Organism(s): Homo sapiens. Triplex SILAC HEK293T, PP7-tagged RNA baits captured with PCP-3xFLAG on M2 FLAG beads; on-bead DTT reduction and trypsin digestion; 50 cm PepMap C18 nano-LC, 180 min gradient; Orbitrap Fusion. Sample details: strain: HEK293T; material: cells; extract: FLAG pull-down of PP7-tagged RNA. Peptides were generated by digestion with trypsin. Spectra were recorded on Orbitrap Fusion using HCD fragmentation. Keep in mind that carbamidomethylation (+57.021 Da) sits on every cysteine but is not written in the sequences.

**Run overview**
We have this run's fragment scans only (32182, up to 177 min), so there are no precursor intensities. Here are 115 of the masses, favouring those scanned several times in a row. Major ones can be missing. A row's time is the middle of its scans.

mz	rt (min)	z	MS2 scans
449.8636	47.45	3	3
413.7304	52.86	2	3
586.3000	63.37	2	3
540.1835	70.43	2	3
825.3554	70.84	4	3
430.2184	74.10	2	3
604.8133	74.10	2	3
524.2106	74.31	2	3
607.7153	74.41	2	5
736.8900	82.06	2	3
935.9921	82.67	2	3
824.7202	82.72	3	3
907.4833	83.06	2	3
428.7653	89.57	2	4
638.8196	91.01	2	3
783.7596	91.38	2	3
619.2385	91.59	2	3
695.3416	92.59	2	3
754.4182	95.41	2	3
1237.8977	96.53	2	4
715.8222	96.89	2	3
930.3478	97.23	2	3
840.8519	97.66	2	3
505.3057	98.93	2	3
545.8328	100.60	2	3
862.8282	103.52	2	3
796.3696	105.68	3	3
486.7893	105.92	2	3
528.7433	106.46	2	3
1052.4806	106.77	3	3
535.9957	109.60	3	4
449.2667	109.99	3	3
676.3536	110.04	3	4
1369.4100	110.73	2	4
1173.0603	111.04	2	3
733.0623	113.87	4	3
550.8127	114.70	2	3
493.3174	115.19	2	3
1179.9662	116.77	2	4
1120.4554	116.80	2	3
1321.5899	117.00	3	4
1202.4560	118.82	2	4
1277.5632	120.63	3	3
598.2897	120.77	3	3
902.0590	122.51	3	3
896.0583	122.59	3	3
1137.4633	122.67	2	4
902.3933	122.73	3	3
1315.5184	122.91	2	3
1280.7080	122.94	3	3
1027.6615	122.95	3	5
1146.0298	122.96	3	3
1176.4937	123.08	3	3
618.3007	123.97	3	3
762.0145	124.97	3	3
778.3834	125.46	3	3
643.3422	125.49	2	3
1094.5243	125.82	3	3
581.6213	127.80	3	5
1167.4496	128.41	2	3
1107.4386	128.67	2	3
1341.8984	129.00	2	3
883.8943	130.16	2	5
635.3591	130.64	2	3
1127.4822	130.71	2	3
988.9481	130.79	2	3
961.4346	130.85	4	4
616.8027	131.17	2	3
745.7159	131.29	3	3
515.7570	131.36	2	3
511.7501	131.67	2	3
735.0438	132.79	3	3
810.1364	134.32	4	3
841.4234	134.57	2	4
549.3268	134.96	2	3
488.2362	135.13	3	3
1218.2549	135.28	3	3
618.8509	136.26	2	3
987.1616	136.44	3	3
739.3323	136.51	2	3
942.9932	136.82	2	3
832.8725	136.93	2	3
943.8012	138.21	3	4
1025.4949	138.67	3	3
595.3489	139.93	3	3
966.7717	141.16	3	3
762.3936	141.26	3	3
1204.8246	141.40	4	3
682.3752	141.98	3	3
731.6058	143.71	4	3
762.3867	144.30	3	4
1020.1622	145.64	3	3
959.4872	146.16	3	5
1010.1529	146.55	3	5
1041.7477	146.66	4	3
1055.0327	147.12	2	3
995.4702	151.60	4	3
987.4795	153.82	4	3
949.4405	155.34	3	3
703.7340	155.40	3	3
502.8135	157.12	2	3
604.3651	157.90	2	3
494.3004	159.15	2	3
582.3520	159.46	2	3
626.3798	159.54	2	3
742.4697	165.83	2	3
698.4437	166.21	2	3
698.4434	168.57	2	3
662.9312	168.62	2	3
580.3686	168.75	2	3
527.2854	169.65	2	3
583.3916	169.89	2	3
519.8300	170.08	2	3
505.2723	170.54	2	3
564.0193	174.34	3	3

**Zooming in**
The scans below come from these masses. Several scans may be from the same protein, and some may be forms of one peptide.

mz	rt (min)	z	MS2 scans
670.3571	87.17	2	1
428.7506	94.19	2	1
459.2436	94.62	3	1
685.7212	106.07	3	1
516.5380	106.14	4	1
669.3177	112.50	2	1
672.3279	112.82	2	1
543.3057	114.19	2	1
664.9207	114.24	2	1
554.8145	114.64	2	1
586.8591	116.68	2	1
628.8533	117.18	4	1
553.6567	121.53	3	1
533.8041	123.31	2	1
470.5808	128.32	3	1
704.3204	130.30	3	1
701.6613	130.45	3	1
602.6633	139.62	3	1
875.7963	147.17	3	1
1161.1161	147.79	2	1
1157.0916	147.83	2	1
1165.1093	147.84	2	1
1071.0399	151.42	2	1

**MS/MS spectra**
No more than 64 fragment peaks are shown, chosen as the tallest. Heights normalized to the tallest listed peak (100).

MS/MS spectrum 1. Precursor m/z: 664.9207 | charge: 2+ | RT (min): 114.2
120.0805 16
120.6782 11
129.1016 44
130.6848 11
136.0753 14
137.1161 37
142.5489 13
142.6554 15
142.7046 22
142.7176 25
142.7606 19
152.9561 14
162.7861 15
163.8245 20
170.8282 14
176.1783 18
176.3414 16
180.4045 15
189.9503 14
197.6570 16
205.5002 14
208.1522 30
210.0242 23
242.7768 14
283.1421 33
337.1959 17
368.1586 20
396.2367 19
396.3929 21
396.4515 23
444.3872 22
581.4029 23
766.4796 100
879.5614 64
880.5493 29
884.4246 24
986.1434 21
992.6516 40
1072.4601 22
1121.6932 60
Call: AK(+8)ELLGQGLLLR(+10)
Confidence in the match: moderate, 75%
Fragment ions:
120.0805 16 ?
120.6782 11 ?
129.1016 44 ?
130.6848 11 ?
136.0753 14 ?
137.1161 37 ?
142.5489 13 ?
142.6554 15 ?
142.7046 22 ?
142.7176 25 ?
142.7606 19 ?
152.9561 14 ?
162.7861 15 ?
163.8245 20 ?
170.8282 14 ?
176.1783 18 ?
176.3414 16 ?
180.4045 15 ?
189.9503 14 ?
197.6570 16 ?
205.5002 14 ?
208.1522 30 b2
210.0242 23 ?
242.7768 14 ?
283.1421 33 ?
337.1959 17 b3
368.1586 20 ?
396.2367 19 ?
396.3929 21 ?
396.4515 23 ?
444.3872 22 ?
581.4029 23 y5
766.4796 100 y7
879.5614 64 y8
880.5493 29 ?
884.4246 24 ?
986.1434 21 ?
992.6516 40 y9
1072.4601 22 ?
1121.6932 60 y10

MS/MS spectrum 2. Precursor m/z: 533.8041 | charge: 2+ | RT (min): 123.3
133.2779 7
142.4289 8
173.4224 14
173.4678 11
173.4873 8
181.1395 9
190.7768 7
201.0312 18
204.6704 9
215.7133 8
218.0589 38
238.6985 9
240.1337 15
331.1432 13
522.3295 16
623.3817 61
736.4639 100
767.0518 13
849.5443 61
Call: GCILTLVER(+6)
Confidence in the match: very strong, 99%
Fragment ions:
133.2779 7 ?
142.4289 8 ?
173.4224 14 ?
173.4678 11 ?
173.4873 8 ?
181.1395 9 y1
190.7768 7 ?
201.0312 18 ?
204.6704 9 ?
215.7133 8 ?
218.0589 38 b2
238.6985 9 ?
240.1337 15 ?
331.1432 13 b3
522.3295 16 y4
623.3817 61 y5
736.4639 100 y6
767.0518 13 ?
849.5443 61 y7

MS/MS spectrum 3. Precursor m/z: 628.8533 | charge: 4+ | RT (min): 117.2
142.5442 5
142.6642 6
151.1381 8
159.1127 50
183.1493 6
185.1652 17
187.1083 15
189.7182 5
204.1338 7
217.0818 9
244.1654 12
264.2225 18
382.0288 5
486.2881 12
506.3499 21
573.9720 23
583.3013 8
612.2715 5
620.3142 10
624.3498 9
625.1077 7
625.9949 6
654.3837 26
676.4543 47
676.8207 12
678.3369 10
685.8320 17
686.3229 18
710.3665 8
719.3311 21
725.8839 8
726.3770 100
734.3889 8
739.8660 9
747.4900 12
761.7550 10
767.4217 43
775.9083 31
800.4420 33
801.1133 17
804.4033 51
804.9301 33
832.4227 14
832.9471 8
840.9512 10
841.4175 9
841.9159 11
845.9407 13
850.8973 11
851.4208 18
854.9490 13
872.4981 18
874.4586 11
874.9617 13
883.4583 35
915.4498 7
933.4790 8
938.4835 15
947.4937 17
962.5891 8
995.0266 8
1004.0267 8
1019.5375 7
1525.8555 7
Call: IVSR(+6)PEELR(+6)EDDVGTGAGLLEIK(+4)
Confidence in the match: very strong, 99%
Fragment ions:
142.5442 5 ?
142.6642 6 ?
151.1381 8 y1
159.1127 50 int. VS-CO
183.1493 6 ?
185.1652 17 a2
187.1083 15 int. VS
189.7182 5 ?
204.1338 7 ?
217.0818 9 ?
244.1654 12 ?
264.2225 18 y2
382.0288 5 ?
486.2881 12 ?
506.3499 21 y4
573.9720 23 ?
583.3013 8 ?
612.2715 5 ?
620.3142 10 ?
624.3498 9 p-H2O^4+
625.1077 7 ?
625.9949 6 ?
654.3837 26 ?
676.4543 47 y6
676.8207 12 ?
678.3369 10 ?
685.8320 17 ?
686.3229 18 ?
710.3665 8 ?
719.3311 21 ?
725.8839 8 ?
726.3770 100 b12^2+
734.3889 8 ?
739.8660 9 ?
747.4900 12 y7
761.7550 10 ?
767.4217 43 y21^3+
775.9083 31 b13^2+
800.4420 33 y22^3+
801.1133 17 ?
804.4033 51 ?
804.9301 33 ?
832.4227 14 ?
832.9471 8 ?
840.9512 10 ?
841.4175 9 ?
841.9159 11 ?
845.9407 13 b15-H2O^2+
850.8973 11 ?
851.4208 18 ?
854.9490 13 b15^2+
872.4981 18 ?
874.4586 11 b16-H2O^2+
874.9617 13 b16-H2O^2+ isotope
883.4583 35 b16^2+
915.4498 7 ?
933.4790 8 ?
938.4835 15 b18-H2O^2+
947.4937 17 b18^2+
962.5891 8 y10
995.0266 8 b19-H2O^2+
1004.0267 8 b19^2+
1019.5375 7 ?
1525.8555 7 ?

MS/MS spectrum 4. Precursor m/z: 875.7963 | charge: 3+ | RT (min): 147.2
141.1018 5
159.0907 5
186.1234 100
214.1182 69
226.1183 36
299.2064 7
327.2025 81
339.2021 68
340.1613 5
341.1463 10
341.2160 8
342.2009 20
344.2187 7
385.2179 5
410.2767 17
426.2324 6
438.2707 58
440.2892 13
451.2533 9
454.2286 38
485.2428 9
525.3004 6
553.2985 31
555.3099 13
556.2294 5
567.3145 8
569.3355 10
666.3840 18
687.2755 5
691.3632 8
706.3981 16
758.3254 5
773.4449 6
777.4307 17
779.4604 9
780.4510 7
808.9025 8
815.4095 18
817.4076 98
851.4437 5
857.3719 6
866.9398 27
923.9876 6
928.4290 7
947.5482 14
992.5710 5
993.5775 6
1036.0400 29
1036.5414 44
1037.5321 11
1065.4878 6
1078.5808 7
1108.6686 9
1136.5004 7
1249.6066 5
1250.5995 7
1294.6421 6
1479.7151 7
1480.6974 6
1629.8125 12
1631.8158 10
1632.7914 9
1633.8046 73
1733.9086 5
Call: NVLLDPQLVPGGGASEMAVAHALTEK(+8)
Confidence in the match: very strong, 99%
Fragment ions:
141.1018 5 ?
159.0907 5 ?
186.1234 100 a2
214.1182 69 b2
226.1183 36 int. PQ
299.2064 7 a3
327.2025 81 b3
339.2021 68 int. PQL
340.1613 5 int. PGGGA
341.1463 10 int. DPQ
341.2160 8 int. QLV
342.2009 20 int. LLD
344.2187 7 ?
385.2179 5 y3
410.2767 17 ?
426.2324 6 ?
438.2707 58 int. PQLV
440.2892 13 b4
451.2533 9 ?
454.2286 38 int. LDPQ
485.2428 9 ?
525.3004 6 ?
553.2985 31 ?
555.3099 13 b5
556.2294 5 ?
567.3145 8 ?
569.3355 10 y5
666.3840 18 ?
687.2755 5 ?
691.3632 8 ?
706.3981 16 y6
758.3254 5 ?
773.4449 6 ?
777.4307 17 y7
779.4604 9 ?
780.4510 7 ?
808.9025 8 y17-NH3^2+
815.4095 18 ?
817.4076 98 y17^2+
851.4437 5 ?
857.3719 6 ?
866.9398 27 y18^2+
923.9876 6 ?
928.4290 7 ?
947.5482 14 y9
992.5710 5 b9
993.5775 6 b9 isotope
1036.0400 29 y21^2+
1036.5414 44 y21^2+ isotope
1037.5321 11 ?
1065.4878 6 ?
1078.5808 7 y10
1108.6686 9 ?
1136.5004 7 ?
1249.6066 5 ?
1250.5995 7 ?
1294.6421 6 y12
1479.7151 7 y15
1480.6974 6 ?
1629.8125 12 ?
1631.8158 10 ?
1632.7914 9 ?
1633.8046 73 y17
1733.9086 5 ?

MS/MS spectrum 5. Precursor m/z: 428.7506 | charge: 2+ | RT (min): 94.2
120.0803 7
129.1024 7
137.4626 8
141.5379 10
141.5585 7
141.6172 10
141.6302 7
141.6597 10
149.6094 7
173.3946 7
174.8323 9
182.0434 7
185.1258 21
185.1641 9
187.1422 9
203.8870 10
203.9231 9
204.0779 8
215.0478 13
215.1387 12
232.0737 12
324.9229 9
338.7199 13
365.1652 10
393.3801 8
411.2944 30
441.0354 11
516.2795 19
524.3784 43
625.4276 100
Call: ACTILLR(+10)
Confidence in the match: very strong, 98%
Fragment ions:
120.0803 7 ?
129.1024 7 ?
137.4626 8 ?
141.5379 10 ?
141.5585 7 ?
141.6172 10 ?
141.6302 7 ?
141.6597 10 ?
149.6094 7 ?
173.3946 7 ?
174.8323 9 ?
182.0434 7 ?
185.1258 21 y1
185.1641 9 ?
187.1422 9 int. TI-CO
203.8870 10 ?
203.9231 9 ?
204.0779 8 a2
215.0478 13 ?
215.1387 12 int. TI
232.0737 12 b2
324.9229 9 ?
338.7199 13 ?
365.1652 10 ?
393.3801 8 ?
411.2944 30 y3
441.0354 11 ?
516.2795 19 ?
524.3784 43 y4
625.4276 100 y5

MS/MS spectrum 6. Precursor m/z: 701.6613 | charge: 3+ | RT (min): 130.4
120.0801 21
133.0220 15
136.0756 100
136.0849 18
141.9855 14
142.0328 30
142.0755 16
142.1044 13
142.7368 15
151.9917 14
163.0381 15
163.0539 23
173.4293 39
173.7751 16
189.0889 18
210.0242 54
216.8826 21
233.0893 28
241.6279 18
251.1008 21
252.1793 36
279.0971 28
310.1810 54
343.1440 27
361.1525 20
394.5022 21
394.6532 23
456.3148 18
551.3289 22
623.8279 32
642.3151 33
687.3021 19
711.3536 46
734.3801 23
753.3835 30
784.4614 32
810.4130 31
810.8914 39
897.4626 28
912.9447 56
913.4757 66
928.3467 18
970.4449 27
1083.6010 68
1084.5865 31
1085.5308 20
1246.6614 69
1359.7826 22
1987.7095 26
Call: YDGFDCVYGLELNK(+4)DER(+6)
Confidence in the match: very strong, 99%
Fragment ions:
120.0801 21 immonium F
133.0220 15 ?
136.0756 100 immonium Y
136.0849 18 ?
141.9855 14 ?
142.0328 30 ?
142.0755 16 ?
142.1044 13 ?
142.7368 15 ?
151.9917 14 ?
163.0381 15 ?
163.0539 23 ?
173.4293 39 ?
173.7751 16 ?
189.0889 18 ?
210.0242 54 ?
216.8826 21 ?
233.0893 28 ?
241.6279 18 ?
251.1008 21 a2
252.1793 36 ?
279.0971 28 b2
310.1810 54 y2
343.1440 27 ?
361.1525 20 ?
394.5022 21 ?
394.6532 23 ?
456.3148 18 ?
551.3289 22 ?
623.8279 32 y10^2+
642.3151 33 ?
687.3021 19 ?
711.3536 46 ?
734.3801 23 ?
753.3835 30 y12^2+
784.4614 32 y6
810.4130 31 ?
810.8914 39 y13^2+
897.4626 28 ?
912.9447 56 y15^2+
913.4757 66 ?
928.3467 18 ?
970.4449 27 y16^2+
1083.6010 68 y9
1084.5865 31 ?
1085.5308 20 ?
1246.6614 69 y10
1359.7826 22 ?
1987.7095 26 ?

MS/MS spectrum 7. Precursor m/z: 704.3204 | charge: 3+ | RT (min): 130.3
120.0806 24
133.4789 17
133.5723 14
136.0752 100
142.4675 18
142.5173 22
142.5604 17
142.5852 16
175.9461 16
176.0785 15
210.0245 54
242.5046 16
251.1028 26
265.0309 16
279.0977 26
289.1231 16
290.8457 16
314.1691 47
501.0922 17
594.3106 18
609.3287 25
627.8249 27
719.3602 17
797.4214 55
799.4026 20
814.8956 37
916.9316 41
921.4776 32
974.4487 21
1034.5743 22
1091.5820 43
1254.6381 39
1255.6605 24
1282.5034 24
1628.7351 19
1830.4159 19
Compared with scan 6, the neutral mass is about 7.98 Da heavier. The peaks in common include that scan's b2. Moved by the same mass, divided by the ion's charge: scan 6's y9 to 1091.58, y10 to 1254.64, y10^2+ to 627.82, y13^2+ to 814.90, y15^2+ to 916.93.
Call: YDGFDCVYGLELNK(+8)DER(+10)
Confidence in the match: very strong, 99%
Fragment ions:
120.0806 24 immonium F
133.4789 17 ?
133.5723 14 ?
136.0752 100 immonium Y
142.4675 18 ?
142.5173 22 ?
142.5604 17 ?
142.5852 16 ?
175.9461 16 ?
176.0785 15 ?
210.0245 54 ?
242.5046 16 ?
251.1028 26 a2
265.0309 16 ?
279.0977 26 b2
289.1231 16 ?
290.8457 16 ?
314.1691 47 y2
501.0922 17 ?
594.3106 18 ?
609.3287 25 ?
627.8249 27 y10^2+
719.3602 17 ?
797.4214 55 ?
799.4026 20 ?
814.8956 37 y13^2+
916.9316 41 y15^2+
921.4776 32 y7
974.4487 21 y16^2+
1034.5743 22 y8
1091.5820 43 y9
1254.6381 39 y10
1255.6605 24 ?
1282.5034 24 ?
1628.7351 19 ?
1830.4159 19 ?

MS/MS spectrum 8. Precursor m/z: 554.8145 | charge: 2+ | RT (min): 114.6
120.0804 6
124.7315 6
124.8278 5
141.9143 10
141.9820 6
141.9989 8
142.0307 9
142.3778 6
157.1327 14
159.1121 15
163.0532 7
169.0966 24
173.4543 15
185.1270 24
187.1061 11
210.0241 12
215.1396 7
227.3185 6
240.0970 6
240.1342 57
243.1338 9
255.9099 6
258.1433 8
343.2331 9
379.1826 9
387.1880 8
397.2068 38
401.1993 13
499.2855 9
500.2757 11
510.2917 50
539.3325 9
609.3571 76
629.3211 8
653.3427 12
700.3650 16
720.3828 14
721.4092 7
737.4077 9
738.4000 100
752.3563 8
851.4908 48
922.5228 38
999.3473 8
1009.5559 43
Call: VSALEVLPDR(+10)
Confidence in the match: very strong, 99%
Fragment ions:
120.0804 6 ?
124.7315 6 ?
124.8278 5 ?
141.9143 10 ?
141.9820 6 ?
141.9989 8 ?
142.0307 9 ?
142.3778 6 ?
157.1327 14 ?
159.1121 15 a2
163.0532 7 ?
169.0966 24 b2-H2O
173.4543 15 ?
185.1270 24 y1
187.1061 11 b2
210.0241 12 ?
215.1396 7 int. LE-CO
227.3185 6 ?
240.0970 6 ?
240.1342 57 b3-H2O
243.1338 9 int. LE
255.9099 6 ?
258.1433 8 b3
343.2331 9 ?
379.1826 9 ?
387.1880 8 ?
397.2068 38 y3
401.1993 13 ?
499.2855 9 ?
500.2757 11 b5
510.2917 50 y4
539.3325 9 ?
609.3571 76 y5
629.3211 8 ?
653.3427 12 ?
700.3650 16 ?
720.3828 14 y6-H2O
721.4092 7 ?
737.4077 9 ?
738.4000 100 y6
752.3563 8 ?
851.4908 48 y7
922.5228 38 y8
999.3473 8 ?
1009.5559 43 y9

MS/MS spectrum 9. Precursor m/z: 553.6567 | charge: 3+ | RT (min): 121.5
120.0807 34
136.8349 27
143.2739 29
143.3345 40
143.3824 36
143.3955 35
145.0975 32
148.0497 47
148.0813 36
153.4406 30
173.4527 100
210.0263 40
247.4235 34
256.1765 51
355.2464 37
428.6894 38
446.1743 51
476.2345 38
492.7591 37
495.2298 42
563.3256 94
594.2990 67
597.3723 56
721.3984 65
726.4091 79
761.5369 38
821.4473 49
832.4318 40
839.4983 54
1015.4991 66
Call: LIK(+8)GDGEVLEEIVTK(+8)
Confidence in the match: strong, 85%
Fragment ions:
120.0807 34 ?
136.8349 27 ?
143.2739 29 ?
143.3345 40 ?
143.3824 36 ?
143.3955 35 ?
145.0975 32 ?
148.0497 47 ?
148.0813 36 ?
153.4406 30 ?
173.4527 100 ?
210.0263 40 ?
247.4235 34 ?
256.1765 51 y2
355.2464 37 y3
428.6894 38 ?
446.1743 51 ?
476.2345 38 ?
492.7591 37 ?
495.2298 42 ?
563.3256 94 ?
594.2990 67 ?
597.3723 56 y5
721.3984 65 b7
726.4091 79 y6
761.5369 38 ?
821.4473 49 ?
832.4318 40 ?
839.4983 54 y7
1015.4991 66 ?

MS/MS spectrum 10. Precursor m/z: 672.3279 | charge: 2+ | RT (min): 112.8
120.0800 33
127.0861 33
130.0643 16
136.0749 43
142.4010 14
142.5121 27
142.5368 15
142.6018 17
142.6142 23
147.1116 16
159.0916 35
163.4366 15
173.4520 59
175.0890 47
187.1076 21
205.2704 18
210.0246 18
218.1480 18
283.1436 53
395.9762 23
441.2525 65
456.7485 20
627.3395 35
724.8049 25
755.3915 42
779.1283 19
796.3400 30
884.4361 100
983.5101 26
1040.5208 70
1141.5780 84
Call: AMTGVEQWPYR(+6)
Confidence in the match: very strong, 99%
Fragment ions:
120.0800 33 ?
127.0861 33 ?
130.0643 16 ?
136.0749 43 immonium Y
142.4010 14 ?
142.5121 27 ?
142.5368 15 ?
142.6018 17 ?
142.6142 23 ?
147.1116 16 ?
159.0916 35 immonium W
163.4366 15 ?
173.4520 59 ?
175.0890 47 a2
187.1076 21 ?
205.2704 18 ?
210.0246 18 ?
218.1480 18 ?
283.1436 53 ?
395.9762 23 ?
441.2525 65 y3
456.7485 20 ?
627.3395 35 y4
724.8049 25 ?
755.3915 42 y5
779.1283 19 ?
796.3400 30 ?
884.4361 100 y6
983.5101 26 y7
1040.5208 70 y8
1141.5780 84 y9

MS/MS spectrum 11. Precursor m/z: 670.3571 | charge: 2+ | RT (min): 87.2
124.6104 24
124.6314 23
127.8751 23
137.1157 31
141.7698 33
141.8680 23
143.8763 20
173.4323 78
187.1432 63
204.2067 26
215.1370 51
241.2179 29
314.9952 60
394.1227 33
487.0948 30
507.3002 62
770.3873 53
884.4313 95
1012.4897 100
Call: TLIQNCGASTIR(+6)
Confidence in the match: strong, 90%
Fragment ions:
124.6104 24 ?
124.6314 23 ?
127.8751 23 ?
137.1157 31 ?
141.7698 33 ?
141.8680 23 ?
143.8763 20 ?
173.4323 78 ?
187.1432 63 a2
204.2067 26 ?
215.1370 51 b2
241.2179 29 ?
314.9952 60 ?
394.1227 33 ?
487.0948 30 ?
507.3002 62 ?
770.3873 53 y7
884.4313 95 y8
1012.4897 100 y9

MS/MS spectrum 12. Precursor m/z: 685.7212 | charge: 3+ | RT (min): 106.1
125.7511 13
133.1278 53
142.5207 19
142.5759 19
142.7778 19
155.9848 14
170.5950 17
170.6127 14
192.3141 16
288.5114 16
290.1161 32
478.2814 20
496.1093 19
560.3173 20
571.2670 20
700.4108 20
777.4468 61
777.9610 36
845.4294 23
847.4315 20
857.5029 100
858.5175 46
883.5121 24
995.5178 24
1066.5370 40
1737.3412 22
Call: TGMVIHQVEAK(+4)PSVYFIK(+4)
Confidence in the match: strong, 90%
Fragment ions:
125.7511 13 ?
133.1278 53 y1-H2O
142.5207 19 ?
142.5759 19 ?
142.7778 19 ?
155.9848 14 ?
170.5950 17 ?
170.6127 14 ?
192.3141 16 ?
288.5114 16 ?
290.1161 32 b3
478.2814 20 ?
496.1093 19 ?
560.3173 20 ?
571.2670 20 ?
700.4108 20 y12-NH3^2+
777.4468 61 y13^2+
777.9610 36 ?
845.4294 23 ?
847.4315 20 ?
857.5029 100 y7
858.5175 46 ?
883.5121 24 y15^2+
995.5178 24 ?
1066.5370 40 b10
1737.3412 22 ?

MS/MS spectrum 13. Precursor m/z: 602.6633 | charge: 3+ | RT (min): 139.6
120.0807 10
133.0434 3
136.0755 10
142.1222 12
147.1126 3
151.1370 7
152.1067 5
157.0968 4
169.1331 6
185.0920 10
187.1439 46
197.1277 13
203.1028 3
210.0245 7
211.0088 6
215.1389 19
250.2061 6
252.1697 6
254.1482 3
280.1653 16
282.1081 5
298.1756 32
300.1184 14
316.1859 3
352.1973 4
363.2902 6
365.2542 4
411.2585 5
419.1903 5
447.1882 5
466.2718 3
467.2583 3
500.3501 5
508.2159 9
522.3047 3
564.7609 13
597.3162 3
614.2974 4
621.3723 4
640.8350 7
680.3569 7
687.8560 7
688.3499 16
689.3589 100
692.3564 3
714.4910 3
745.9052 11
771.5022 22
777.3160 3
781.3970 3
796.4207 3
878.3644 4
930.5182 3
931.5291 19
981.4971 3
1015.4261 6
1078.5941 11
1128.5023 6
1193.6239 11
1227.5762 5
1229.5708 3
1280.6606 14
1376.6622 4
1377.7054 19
Call: LTTLPSDFCGLTHLVK(+4)
Confidence in the match: very strong, 99%
Fragment ions:
120.0807 10 immonium F
133.0434 3 immonium C(cam)
136.0755 10 ?
142.1222 12 ?
147.1126 3 ?
151.1370 7 y1
152.1067 5 ?
157.0968 4 int. PS-CO
169.1331 6 ?
185.0920 10 int. PS
187.1439 46 a2
197.1277 13 b2-H2O
203.1028 3 int. TT
210.0245 7 ?
211.0088 6 ?
215.1389 19 b2
250.2061 6 y2
252.1697 6 ?
254.1482 3 ?
280.1653 16 ?
282.1081 5 int. PSD-H2O
298.1756 32 b3-H2O
300.1184 14 int. PSD
316.1859 3 b3
352.1973 4 int. LTH
363.2902 6 y3
365.2542 4 ?
411.2585 5 b4-H2O
419.1903 5 ?
447.1882 5 int. PSDF
466.2718 3 y8^2+
467.2583 3 ?
500.3501 5 y4
508.2159 9 ?
522.3047 3 ?
564.7609 13 ?
597.3162 3 y10^2+
614.2974 4 ?
621.3723 4 ?
640.8350 7 y11^2+
680.3569 7 y12-H2O^2+
687.8560 7 ?
688.3499 16 ?
689.3589 100 y12^2+
692.3564 3 ?
714.4910 3 y6
745.9052 11 y13^2+
771.5022 22 y7
777.3160 3 ?
781.3970 3 ?
796.4207 3 y14^2+
878.3644 4 ?
930.5182 3 ?
931.5291 19 y8
981.4971 3 ?
1015.4261 6 ?
1078.5941 11 y9
1128.5023 6 ?
1193.6239 11 y10
1227.5762 5 ?
1229.5708 3 ?
1280.6606 14 y11
1376.6622 4 ?
1377.7054 19 y12

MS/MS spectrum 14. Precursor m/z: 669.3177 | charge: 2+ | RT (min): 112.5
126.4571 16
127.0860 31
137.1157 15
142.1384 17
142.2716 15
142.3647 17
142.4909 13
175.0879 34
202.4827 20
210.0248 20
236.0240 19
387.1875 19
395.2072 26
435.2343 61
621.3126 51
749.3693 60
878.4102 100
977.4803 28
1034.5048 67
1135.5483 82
Against scan 10, this peptide measures about 6.02 Da lighter. Moved by the same mass: scan 10's y3 to 435.23, y4 to 621.31, y5 to 749.37, y6 to 878.41, y7 to 977.48.
Call: AMTGVEQWPYR
Confidence in the match: very strong, 99%
Fragment ions:
126.4571 16 ?
127.0860 31 ?
137.1157 15 ?
142.1384 17 ?
142.2716 15 ?
142.3647 17 ?
142.4909 13 ?
175.0879 34 a2
202.4827 20 ?
210.0248 20 ?
236.0240 19 ?
387.1875 19 int. TGVE
395.2072 26 ?
435.2343 61 y3
621.3126 51 y4
749.3693 60 y5
878.4102 100 y6
977.4803 28 y7
1034.5048 67 y8
1135.5483 82 y9

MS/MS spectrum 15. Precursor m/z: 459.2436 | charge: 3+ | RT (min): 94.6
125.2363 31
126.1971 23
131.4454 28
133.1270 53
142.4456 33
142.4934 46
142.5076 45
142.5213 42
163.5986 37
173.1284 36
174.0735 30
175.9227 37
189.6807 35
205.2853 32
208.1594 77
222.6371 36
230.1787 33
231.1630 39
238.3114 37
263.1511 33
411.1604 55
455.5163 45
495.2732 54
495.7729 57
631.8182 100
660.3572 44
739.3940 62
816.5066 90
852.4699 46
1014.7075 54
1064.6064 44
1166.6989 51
Call: ISDAHLADTMIGK(+4)
Confidence in the match: strong, 90%
Fragment ions:
125.2363 31 ?
126.1971 23 ?
131.4454 28 ?
133.1270 53 y1-H2O
142.4456 33 ?
142.4934 46 ?
142.5076 45 ?
142.5213 42 ?
163.5986 37 ?
173.1284 36 a2
174.0735 30 ?
175.9227 37 ?
189.6807 35 ?
205.2853 32 ?
208.1594 77 y2
222.6371 36 ?
230.1787 33 ?
231.1630 39 ?
238.3114 37 ?
263.1511 33 ?
411.1604 55 int. SDAH
455.5163 45 ?
495.2732 54 y9^2+
495.7729 57 y9^2+ isotope
631.8182 100 y12^2+
660.3572 44 ?
739.3940 62 y7
816.5066 90 ?
852.4699 46 y8
1014.7075 54 ?
1064.6064 44 ?
1166.6989 51 ?

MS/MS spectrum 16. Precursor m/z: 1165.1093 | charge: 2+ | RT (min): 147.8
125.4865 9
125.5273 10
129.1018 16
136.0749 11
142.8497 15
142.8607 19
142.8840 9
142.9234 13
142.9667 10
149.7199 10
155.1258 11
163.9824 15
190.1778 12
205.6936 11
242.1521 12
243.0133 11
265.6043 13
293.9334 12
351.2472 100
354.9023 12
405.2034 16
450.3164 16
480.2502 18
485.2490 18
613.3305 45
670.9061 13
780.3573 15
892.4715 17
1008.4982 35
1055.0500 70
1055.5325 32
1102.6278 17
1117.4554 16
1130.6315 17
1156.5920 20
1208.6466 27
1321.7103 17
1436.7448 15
Call: DK(+8)LDGNELDLSLSDLNEVPVK(+8)
Confidence in the match: strong, 90%
Fragment ions:
125.4865 9 ?
125.5273 10 ?
129.1018 16 ?
136.0749 11 ?
142.8497 15 ?
142.8607 19 ?
142.8840 9 ?
142.9234 13 ?
142.9667 10 ?
149.7199 10 ?
155.1258 11 y1
163.9824 15 ?
190.1778 12 ?
205.6936 11 ?
242.1521 12 ?
243.0133 11 ?
265.6043 13 ?
293.9334 12 ?
351.2472 100 y3
354.9023 12 ?
405.2034 16 ?
450.3164 16 y4
480.2502 18 b4
485.2490 18 ?
613.3305 45 ?
670.9061 13 ?
780.3573 15 b7
892.4715 17 ?
1008.4982 35 ?
1055.0500 70 ?
1055.5325 32 ?
1102.6278 17 ?
1117.4554 16 ?
1130.6315 17 ?
1156.5920 20 p-NH3^2+
1208.6466 27 y11
1321.7103 17 y12
1436.7448 15 y13

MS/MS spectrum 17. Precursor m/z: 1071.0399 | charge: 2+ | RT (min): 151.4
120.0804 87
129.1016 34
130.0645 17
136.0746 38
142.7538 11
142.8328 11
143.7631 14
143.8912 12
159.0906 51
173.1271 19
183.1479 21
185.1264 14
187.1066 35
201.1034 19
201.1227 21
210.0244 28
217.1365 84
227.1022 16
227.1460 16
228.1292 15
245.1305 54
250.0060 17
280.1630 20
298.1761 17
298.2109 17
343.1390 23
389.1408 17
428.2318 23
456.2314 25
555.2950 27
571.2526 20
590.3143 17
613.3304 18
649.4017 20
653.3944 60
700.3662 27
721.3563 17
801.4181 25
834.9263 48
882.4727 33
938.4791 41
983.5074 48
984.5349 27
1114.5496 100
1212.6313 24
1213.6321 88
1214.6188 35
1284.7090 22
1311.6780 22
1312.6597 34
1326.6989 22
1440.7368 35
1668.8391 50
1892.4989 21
Call: MLLDPMGGIVMTNDGNAILR(+10)
Confidence in the match: very strong, 99%
Fragment ions:
120.0804 87 ?
129.1016 34 ?
130.0645 17 ?
136.0746 38 ?
142.7538 11 ?
142.8328 11 ?
143.7631 14 ?
143.8912 12 ?
159.0906 51 ?
173.1271 19 ?
183.1479 21 ?
185.1264 14 y1
187.1066 35 ?
201.1034 19 ?
201.1227 21 ?
210.0244 28 ?
217.1365 84 a2
227.1022 16 ?
227.1460 16 ?
228.1292 15 ?
245.1305 54 b2
250.0060 17 ?
280.1630 20 ?
298.1761 17 ?
298.2109 17 y2
343.1390 23 int. PMGG
389.1408 17 ?
428.2318 23 ?
456.2314 25 ?
555.2950 27 int. PMGGIV
571.2526 20 ?
590.3143 17 ?
613.3304 18 ?
649.4017 20 ?
653.3944 60 y6
700.3662 27 ?
721.3563 17 ?
801.4181 25 ?
834.9263 48 y16^2+
882.4727 33 y8
938.4791 41 ?
983.5074 48 y9
984.5349 27 ?
1114.5496 100 y10
1212.6313 24 ?
1213.6321 88 y11
1214.6188 35 ?
1284.7090 22 ?
1311.6780 22 ?
1312.6597 34 ?
1326.6989 22 y12
1440.7368 35 y14
1668.8391 50 y16
1892.4989 21 ?

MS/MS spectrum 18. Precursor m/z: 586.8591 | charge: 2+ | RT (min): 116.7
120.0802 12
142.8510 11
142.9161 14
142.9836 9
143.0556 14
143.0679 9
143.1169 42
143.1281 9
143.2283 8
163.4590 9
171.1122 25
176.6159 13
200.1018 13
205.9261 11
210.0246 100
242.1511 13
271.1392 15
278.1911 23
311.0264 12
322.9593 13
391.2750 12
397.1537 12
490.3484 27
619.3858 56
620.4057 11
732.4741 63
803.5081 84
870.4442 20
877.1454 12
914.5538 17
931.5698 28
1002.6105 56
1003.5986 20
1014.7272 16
Call: AVAQALEVIPR(+6)
Confidence in the match: very strong, 99%
Fragment ions:
120.0802 12 ?
142.8510 11 ?
142.9161 14 ?
142.9836 9 ?
143.0556 14 ?
143.0679 9 ?
143.1169 42 a2
143.1281 9 ?
143.2283 8 ?
163.4590 9 ?
171.1122 25 b2
176.6159 13 ?
200.1018 13 int. AQ
205.9261 11 ?
210.0246 100 ?
242.1511 13 b3
271.1392 15 int. AQA
278.1911 23 y2
311.0264 12 ?
322.9593 13 ?
391.2750 12 y3
397.1537 12 ?
490.3484 27 y4
619.3858 56 y5
620.4057 11 ?
732.4741 63 y6
803.5081 84 y7
870.4442 20 ?
877.1454 12 ?
914.5538 17 y8-NH3
931.5698 28 y8
1002.6105 56 y9
1003.5986 20 ?
1014.7272 16 ?

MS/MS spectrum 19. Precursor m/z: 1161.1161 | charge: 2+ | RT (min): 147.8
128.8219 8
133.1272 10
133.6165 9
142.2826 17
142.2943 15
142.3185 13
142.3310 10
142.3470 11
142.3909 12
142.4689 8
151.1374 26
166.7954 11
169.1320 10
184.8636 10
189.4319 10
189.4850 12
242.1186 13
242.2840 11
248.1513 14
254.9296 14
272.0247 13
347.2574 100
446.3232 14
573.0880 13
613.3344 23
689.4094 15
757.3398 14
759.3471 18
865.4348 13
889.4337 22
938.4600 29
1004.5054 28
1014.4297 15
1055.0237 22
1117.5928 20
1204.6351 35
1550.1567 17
Call: DK(+4)LDGNELDLSLSDLNEVPVK(+4)
Confidence in the match: strong, 85%
Fragment ions:
128.8219 8 ?
133.1272 10 y1-H2O
133.6165 9 ?
142.2826 17 ?
142.2943 15 ?
142.3185 13 ?
142.3310 10 ?
142.3470 11 ?
142.3909 12 ?
142.4689 8 ?
151.1374 26 y1
166.7954 11 ?
169.1320 10 ?
184.8636 10 ?
189.4319 10 ?
189.4850 12 ?
242.1186 13 ?
242.2840 11 ?
248.1513 14 b2
254.9296 14 ?
272.0247 13 ?
347.2574 100 y3
446.3232 14 y4
573.0880 13 ?
613.3344 23 ?
689.4094 15 y6
757.3398 14 ?
759.3471 18 b7-NH3
865.4348 13 b16-NH3^2+
889.4337 22 ?
938.4600 29 b17^2+
1004.5054 28 ?
1014.4297 15 ?
1055.0237 22 ?
1117.5928 20 ?
1204.6351 35 ?
1550.1567 17 ?

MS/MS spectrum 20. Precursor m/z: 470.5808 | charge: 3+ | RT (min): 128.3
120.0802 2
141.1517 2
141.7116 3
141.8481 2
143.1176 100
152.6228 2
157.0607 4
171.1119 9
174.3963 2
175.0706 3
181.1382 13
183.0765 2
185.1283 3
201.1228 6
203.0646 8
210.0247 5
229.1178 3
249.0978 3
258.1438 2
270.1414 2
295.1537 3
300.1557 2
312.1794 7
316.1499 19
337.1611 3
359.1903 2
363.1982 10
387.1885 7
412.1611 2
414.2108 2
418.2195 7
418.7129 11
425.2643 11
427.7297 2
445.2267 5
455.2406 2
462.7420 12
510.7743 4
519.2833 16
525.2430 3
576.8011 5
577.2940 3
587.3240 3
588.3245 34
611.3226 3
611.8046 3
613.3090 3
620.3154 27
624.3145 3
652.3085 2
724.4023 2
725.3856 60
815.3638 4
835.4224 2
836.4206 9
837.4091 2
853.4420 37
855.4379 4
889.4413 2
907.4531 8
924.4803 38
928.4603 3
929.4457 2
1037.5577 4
Call: GISDLAQHYLMR(+6)
Confidence in the match: very strong, 99%
Fragment ions:
120.0802 2 ?
141.1517 2 ?
141.7116 3 ?
141.8481 2 ?
143.1176 100 a2
152.6228 2 ?
157.0607 4 ?
171.1119 9 b2
174.3963 2 ?
175.0706 3 int. SD-CO
181.1382 13 y1
183.0765 2 ?
185.1283 3 int. LA
201.1228 6 int. IS
203.0646 8 int. SD
210.0247 5 ?
229.1178 3 int. DL
249.0978 3 ?
258.1438 2 b3
270.1414 2 ?
295.1537 3 y2-NH3
300.1557 2 int. DLA
312.1794 7 y2
316.1499 19 int. ISD
337.1611 3 int. AQH
359.1903 2 ?
363.1982 10 y5^2+
387.1885 7 int. SDLA
412.1611 2 ?
414.2108 2 int. HYL
418.2195 7 ?
418.7129 11 y6-NH3^2+
425.2643 11 y3
427.7297 2 ?
445.2267 5 ?
455.2406 2 ?
462.7420 12 y7^2+
510.7743 4 y8-NH3^2+
519.2833 16 y8^2+
525.2430 3 ?
576.8011 5 y9^2+
577.2940 3 ?
587.3240 3 ?
588.3245 34 y4
611.3226 3 ?
611.8046 3 y10-NH3^2+
613.3090 3 ?
620.3154 27 y10^2+
624.3145 3 ?
652.3085 2 ?
724.4023 2 ?
725.3856 60 y5
815.3638 4 ?
835.4224 2 ?
836.4206 9 y6-NH3
837.4091 2 ?
853.4420 37 y6
855.4379 4 ?
889.4413 2 ?
907.4531 8 y7-NH3
924.4803 38 y7
928.4603 3 ?
929.4457 2 ?
1037.5577 4 y8

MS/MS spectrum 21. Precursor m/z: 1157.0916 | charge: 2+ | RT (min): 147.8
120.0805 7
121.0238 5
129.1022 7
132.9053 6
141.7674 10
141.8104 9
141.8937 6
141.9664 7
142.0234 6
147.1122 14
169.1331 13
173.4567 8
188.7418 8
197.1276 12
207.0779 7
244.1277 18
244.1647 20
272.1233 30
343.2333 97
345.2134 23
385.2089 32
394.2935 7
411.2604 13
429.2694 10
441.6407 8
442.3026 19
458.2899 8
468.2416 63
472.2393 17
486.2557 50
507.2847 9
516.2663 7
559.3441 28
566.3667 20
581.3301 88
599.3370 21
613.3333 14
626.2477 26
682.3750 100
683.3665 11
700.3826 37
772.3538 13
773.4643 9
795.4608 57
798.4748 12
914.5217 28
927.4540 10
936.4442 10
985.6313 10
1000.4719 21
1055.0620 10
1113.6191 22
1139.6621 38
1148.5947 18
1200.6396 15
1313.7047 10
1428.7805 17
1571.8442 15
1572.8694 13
Call: DKLDGNELDLSLSDLNEVPVK
Confidence in the match: very strong, 99%
Fragment ions:
120.0805 7 ?
121.0238 5 ?
129.1022 7 y1-H2O
132.9053 6 ?
141.7674 10 ?
141.8104 9 ?
141.8937 6 ?
141.9664 7 ?
142.0234 6 ?
147.1122 14 y1
169.1331 13 ?
173.4567 8 ?
188.7418 8 ?
197.1276 12 ?
207.0779 7 ?
244.1277 18 b2
244.1647 20 ?
272.1233 30 ?
343.2333 97 y3
345.2134 23 ?
385.2089 32 ?
394.2935 7 ?
411.2604 13 ?
429.2694 10 ?
441.6407 8 ?
442.3026 19 y4
458.2899 8 ?
468.2416 63 ?
472.2393 17 b4
486.2557 50 ?
507.2847 9 ?
516.2663 7 ?
559.3441 28 ?
566.3667 20 ?
581.3301 88 ?
599.3370 21 ?
613.3333 14 ?
626.2477 26 ?
682.3750 100 ?
683.3665 11 ?
700.3826 37 ?
772.3538 13 b7
773.4643 9 ?
795.4608 57 ?
798.4748 12 y7
914.5217 28 ?
927.4540 10 b17-H2O^2+
936.4442 10 b17^2+
985.6313 10 ?
1000.4719 21 b9
1055.0620 10 ?
1113.6191 22 y10
1139.6621 38 ?
1148.5947 18 p-NH3^2+
1200.6396 15 y11
1313.7047 10 ?
1428.7805 17 y13
1571.8442 15 ?
1572.8694 13 ?

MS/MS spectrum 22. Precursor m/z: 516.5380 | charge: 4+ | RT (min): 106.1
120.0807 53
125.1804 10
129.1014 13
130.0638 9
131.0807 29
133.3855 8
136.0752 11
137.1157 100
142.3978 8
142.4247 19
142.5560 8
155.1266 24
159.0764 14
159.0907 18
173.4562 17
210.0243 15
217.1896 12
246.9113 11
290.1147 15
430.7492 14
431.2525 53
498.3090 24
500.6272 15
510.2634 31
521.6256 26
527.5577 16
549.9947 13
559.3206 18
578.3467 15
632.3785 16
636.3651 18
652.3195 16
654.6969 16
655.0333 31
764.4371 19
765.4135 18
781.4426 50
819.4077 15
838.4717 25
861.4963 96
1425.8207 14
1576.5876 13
Call: TGMVIHQVEAK(+8)PSVYFIK(+8)
Confidence in the match: strong, 90%
Fragment ions:
120.0807 53 immonium F
125.1804 10 ?
129.1014 13 ?
130.0638 9 ?
131.0807 29 a2
133.3855 8 ?
136.0752 11 immonium Y
137.1157 100 y1-H2O
142.3978 8 ?
142.4247 19 ?
142.5560 8 ?
155.1266 24 y1
159.0764 14 b2
159.0907 18 ?
173.4562 17 ?
210.0243 15 ?
217.1896 12 ?
246.9113 11 ?
290.1147 15 b3
430.7492 14 ?
431.2525 53 y7^2+
498.3090 24 ?
500.6272 15 ?
510.2634 31 ?
521.6256 26 ?
527.5577 16 ?
549.9947 13 ?
559.3206 18 ?
578.3467 15 y4
632.3785 16 ?
636.3651 18 ?
652.3195 16 ?
654.6969 16 y17^3+
655.0333 31 y17^3+ isotope
764.4371 19 y6
765.4135 18 ?
781.4426 50 y13^2+
819.4077 15 ?
838.4717 25 ?
861.4963 96 y7
1425.8207 14 ?
1576.5876 13 ?

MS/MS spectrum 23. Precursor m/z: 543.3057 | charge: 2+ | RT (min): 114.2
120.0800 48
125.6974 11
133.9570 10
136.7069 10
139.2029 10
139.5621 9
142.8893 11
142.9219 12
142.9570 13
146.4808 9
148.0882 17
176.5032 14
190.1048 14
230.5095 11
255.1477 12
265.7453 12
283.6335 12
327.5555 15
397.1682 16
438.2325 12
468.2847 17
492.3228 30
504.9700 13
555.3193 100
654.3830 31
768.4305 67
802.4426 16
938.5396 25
Call: FGLNVSSISR(+6)
Confidence in the match: very strong, 99%
Fragment ions:
120.0800 48 immonium F
125.6974 11 ?
133.9570 10 ?
136.7069 10 ?
139.2029 10 ?
139.5621 9 ?
142.8893 11 ?
142.9219 12 ?
142.9570 13 ?
146.4808 9 ?
148.0882 17 ?
176.5032 14 ?
190.1048 14 ?
230.5095 11 ?
255.1477 12 ?
265.7453 12 ?
283.6335 12 ?
327.5555 15 ?
397.1682 16 ?
438.2325 12 ?
468.2847 17 y4
492.3228 30 ?
504.9700 13 ?
555.3193 100 y5
654.3830 31 y6
768.4305 67 y7
802.4426 16 ?
938.5396 25 y9

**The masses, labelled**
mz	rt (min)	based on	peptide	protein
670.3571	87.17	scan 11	TLIQNCGASTIR(+6)	CCT3
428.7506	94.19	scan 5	ACTILLR(+10)	CCT3
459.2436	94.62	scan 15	ISDAHLADTMIGK(+4)	SPIN1
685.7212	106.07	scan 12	TGMVIHQVEAK(+4)PSVYFIK(+4)	SPIN1 (or a close relative)
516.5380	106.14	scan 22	TGMVIHQVEAK(+8)PSVYFIK(+8)	SPIN1 (or a close relative)
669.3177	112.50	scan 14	AMTGVEQWPYR	CCT3
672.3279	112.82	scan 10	AMTGVEQWPYR(+6)	CCT3
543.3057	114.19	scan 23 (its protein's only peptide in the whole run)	FGLNVSSISR(+6)	SARNP (rests on one peptide)
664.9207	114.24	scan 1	AK(+8)ELLGQGLLLR(+10) (uncertain)	EIF3C (or a close relative), if the peptide is right
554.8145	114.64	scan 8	VSALEVLPDR(+10)	SPIN1
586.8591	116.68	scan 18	AVAQALEVIPR(+6)	CCT3
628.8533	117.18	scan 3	IVSR(+6)PEELR(+6)EDDVGTGAGLLEIK(+4)	CCT3
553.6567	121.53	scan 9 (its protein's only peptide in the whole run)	LIK(+8)GDGEVLEEIVTK(+8)	ARL6IP4 (rests on one peptide)
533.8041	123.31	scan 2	GCILTLVER(+6)	EIF3C (or a close relative)
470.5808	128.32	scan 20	GISDLAQHYLMR(+6)	CCT3
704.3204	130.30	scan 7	YDGFDCVYGLELNK(+8)DER(+10)	SPIN1
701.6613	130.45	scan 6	YDGFDCVYGLELNK(+4)DER(+6)	SPIN1
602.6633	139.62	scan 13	LTTLPSDFCGLTHLVK(+4)	LRRC59
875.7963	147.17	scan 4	NVLLDPQLVPGGGASEMAVAHALTEK(+8)	CCT3
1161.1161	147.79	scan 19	DK(+4)LDGNELDLSLSDLNEVPVK(+4)	LRRC59
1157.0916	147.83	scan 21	DKLDGNELDLSLSDLNEVPVK	LRRC59
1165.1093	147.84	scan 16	DK(+8)LDGNELDLSLSDLNEVPVK(+8)	LRRC59
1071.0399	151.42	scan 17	MLLDPMGGIVMTNDGNAILR(+10)	CCT3

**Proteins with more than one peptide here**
- Scans 3, 4, 5, 10, 11, 14, 17, 18 and 20: 8 peptides of T-complex protein 1 subunit gamma (CCT3, P49368). These scans cover residues 49-68, 295-306, 331-353, 371-377, 400-425 and 428-461 of its 545 residues.
- Scans 6, 7, 8, 12, 15 and 22: 4 peptides of Spindlin-1 (SPIN1, Q9Y657). These scans cover residues 91-117, 123-135 and 229-246 of its 262 residues. 1 of the peptides could also come from a close relative.
- Scans 13, 16, 19 and 21: 2 peptides of Leucine-rich repeat-containing protein 59 (LRRC59, Q96AG4). These scans cover residues 13-33 and 51-66 of its 307 residues.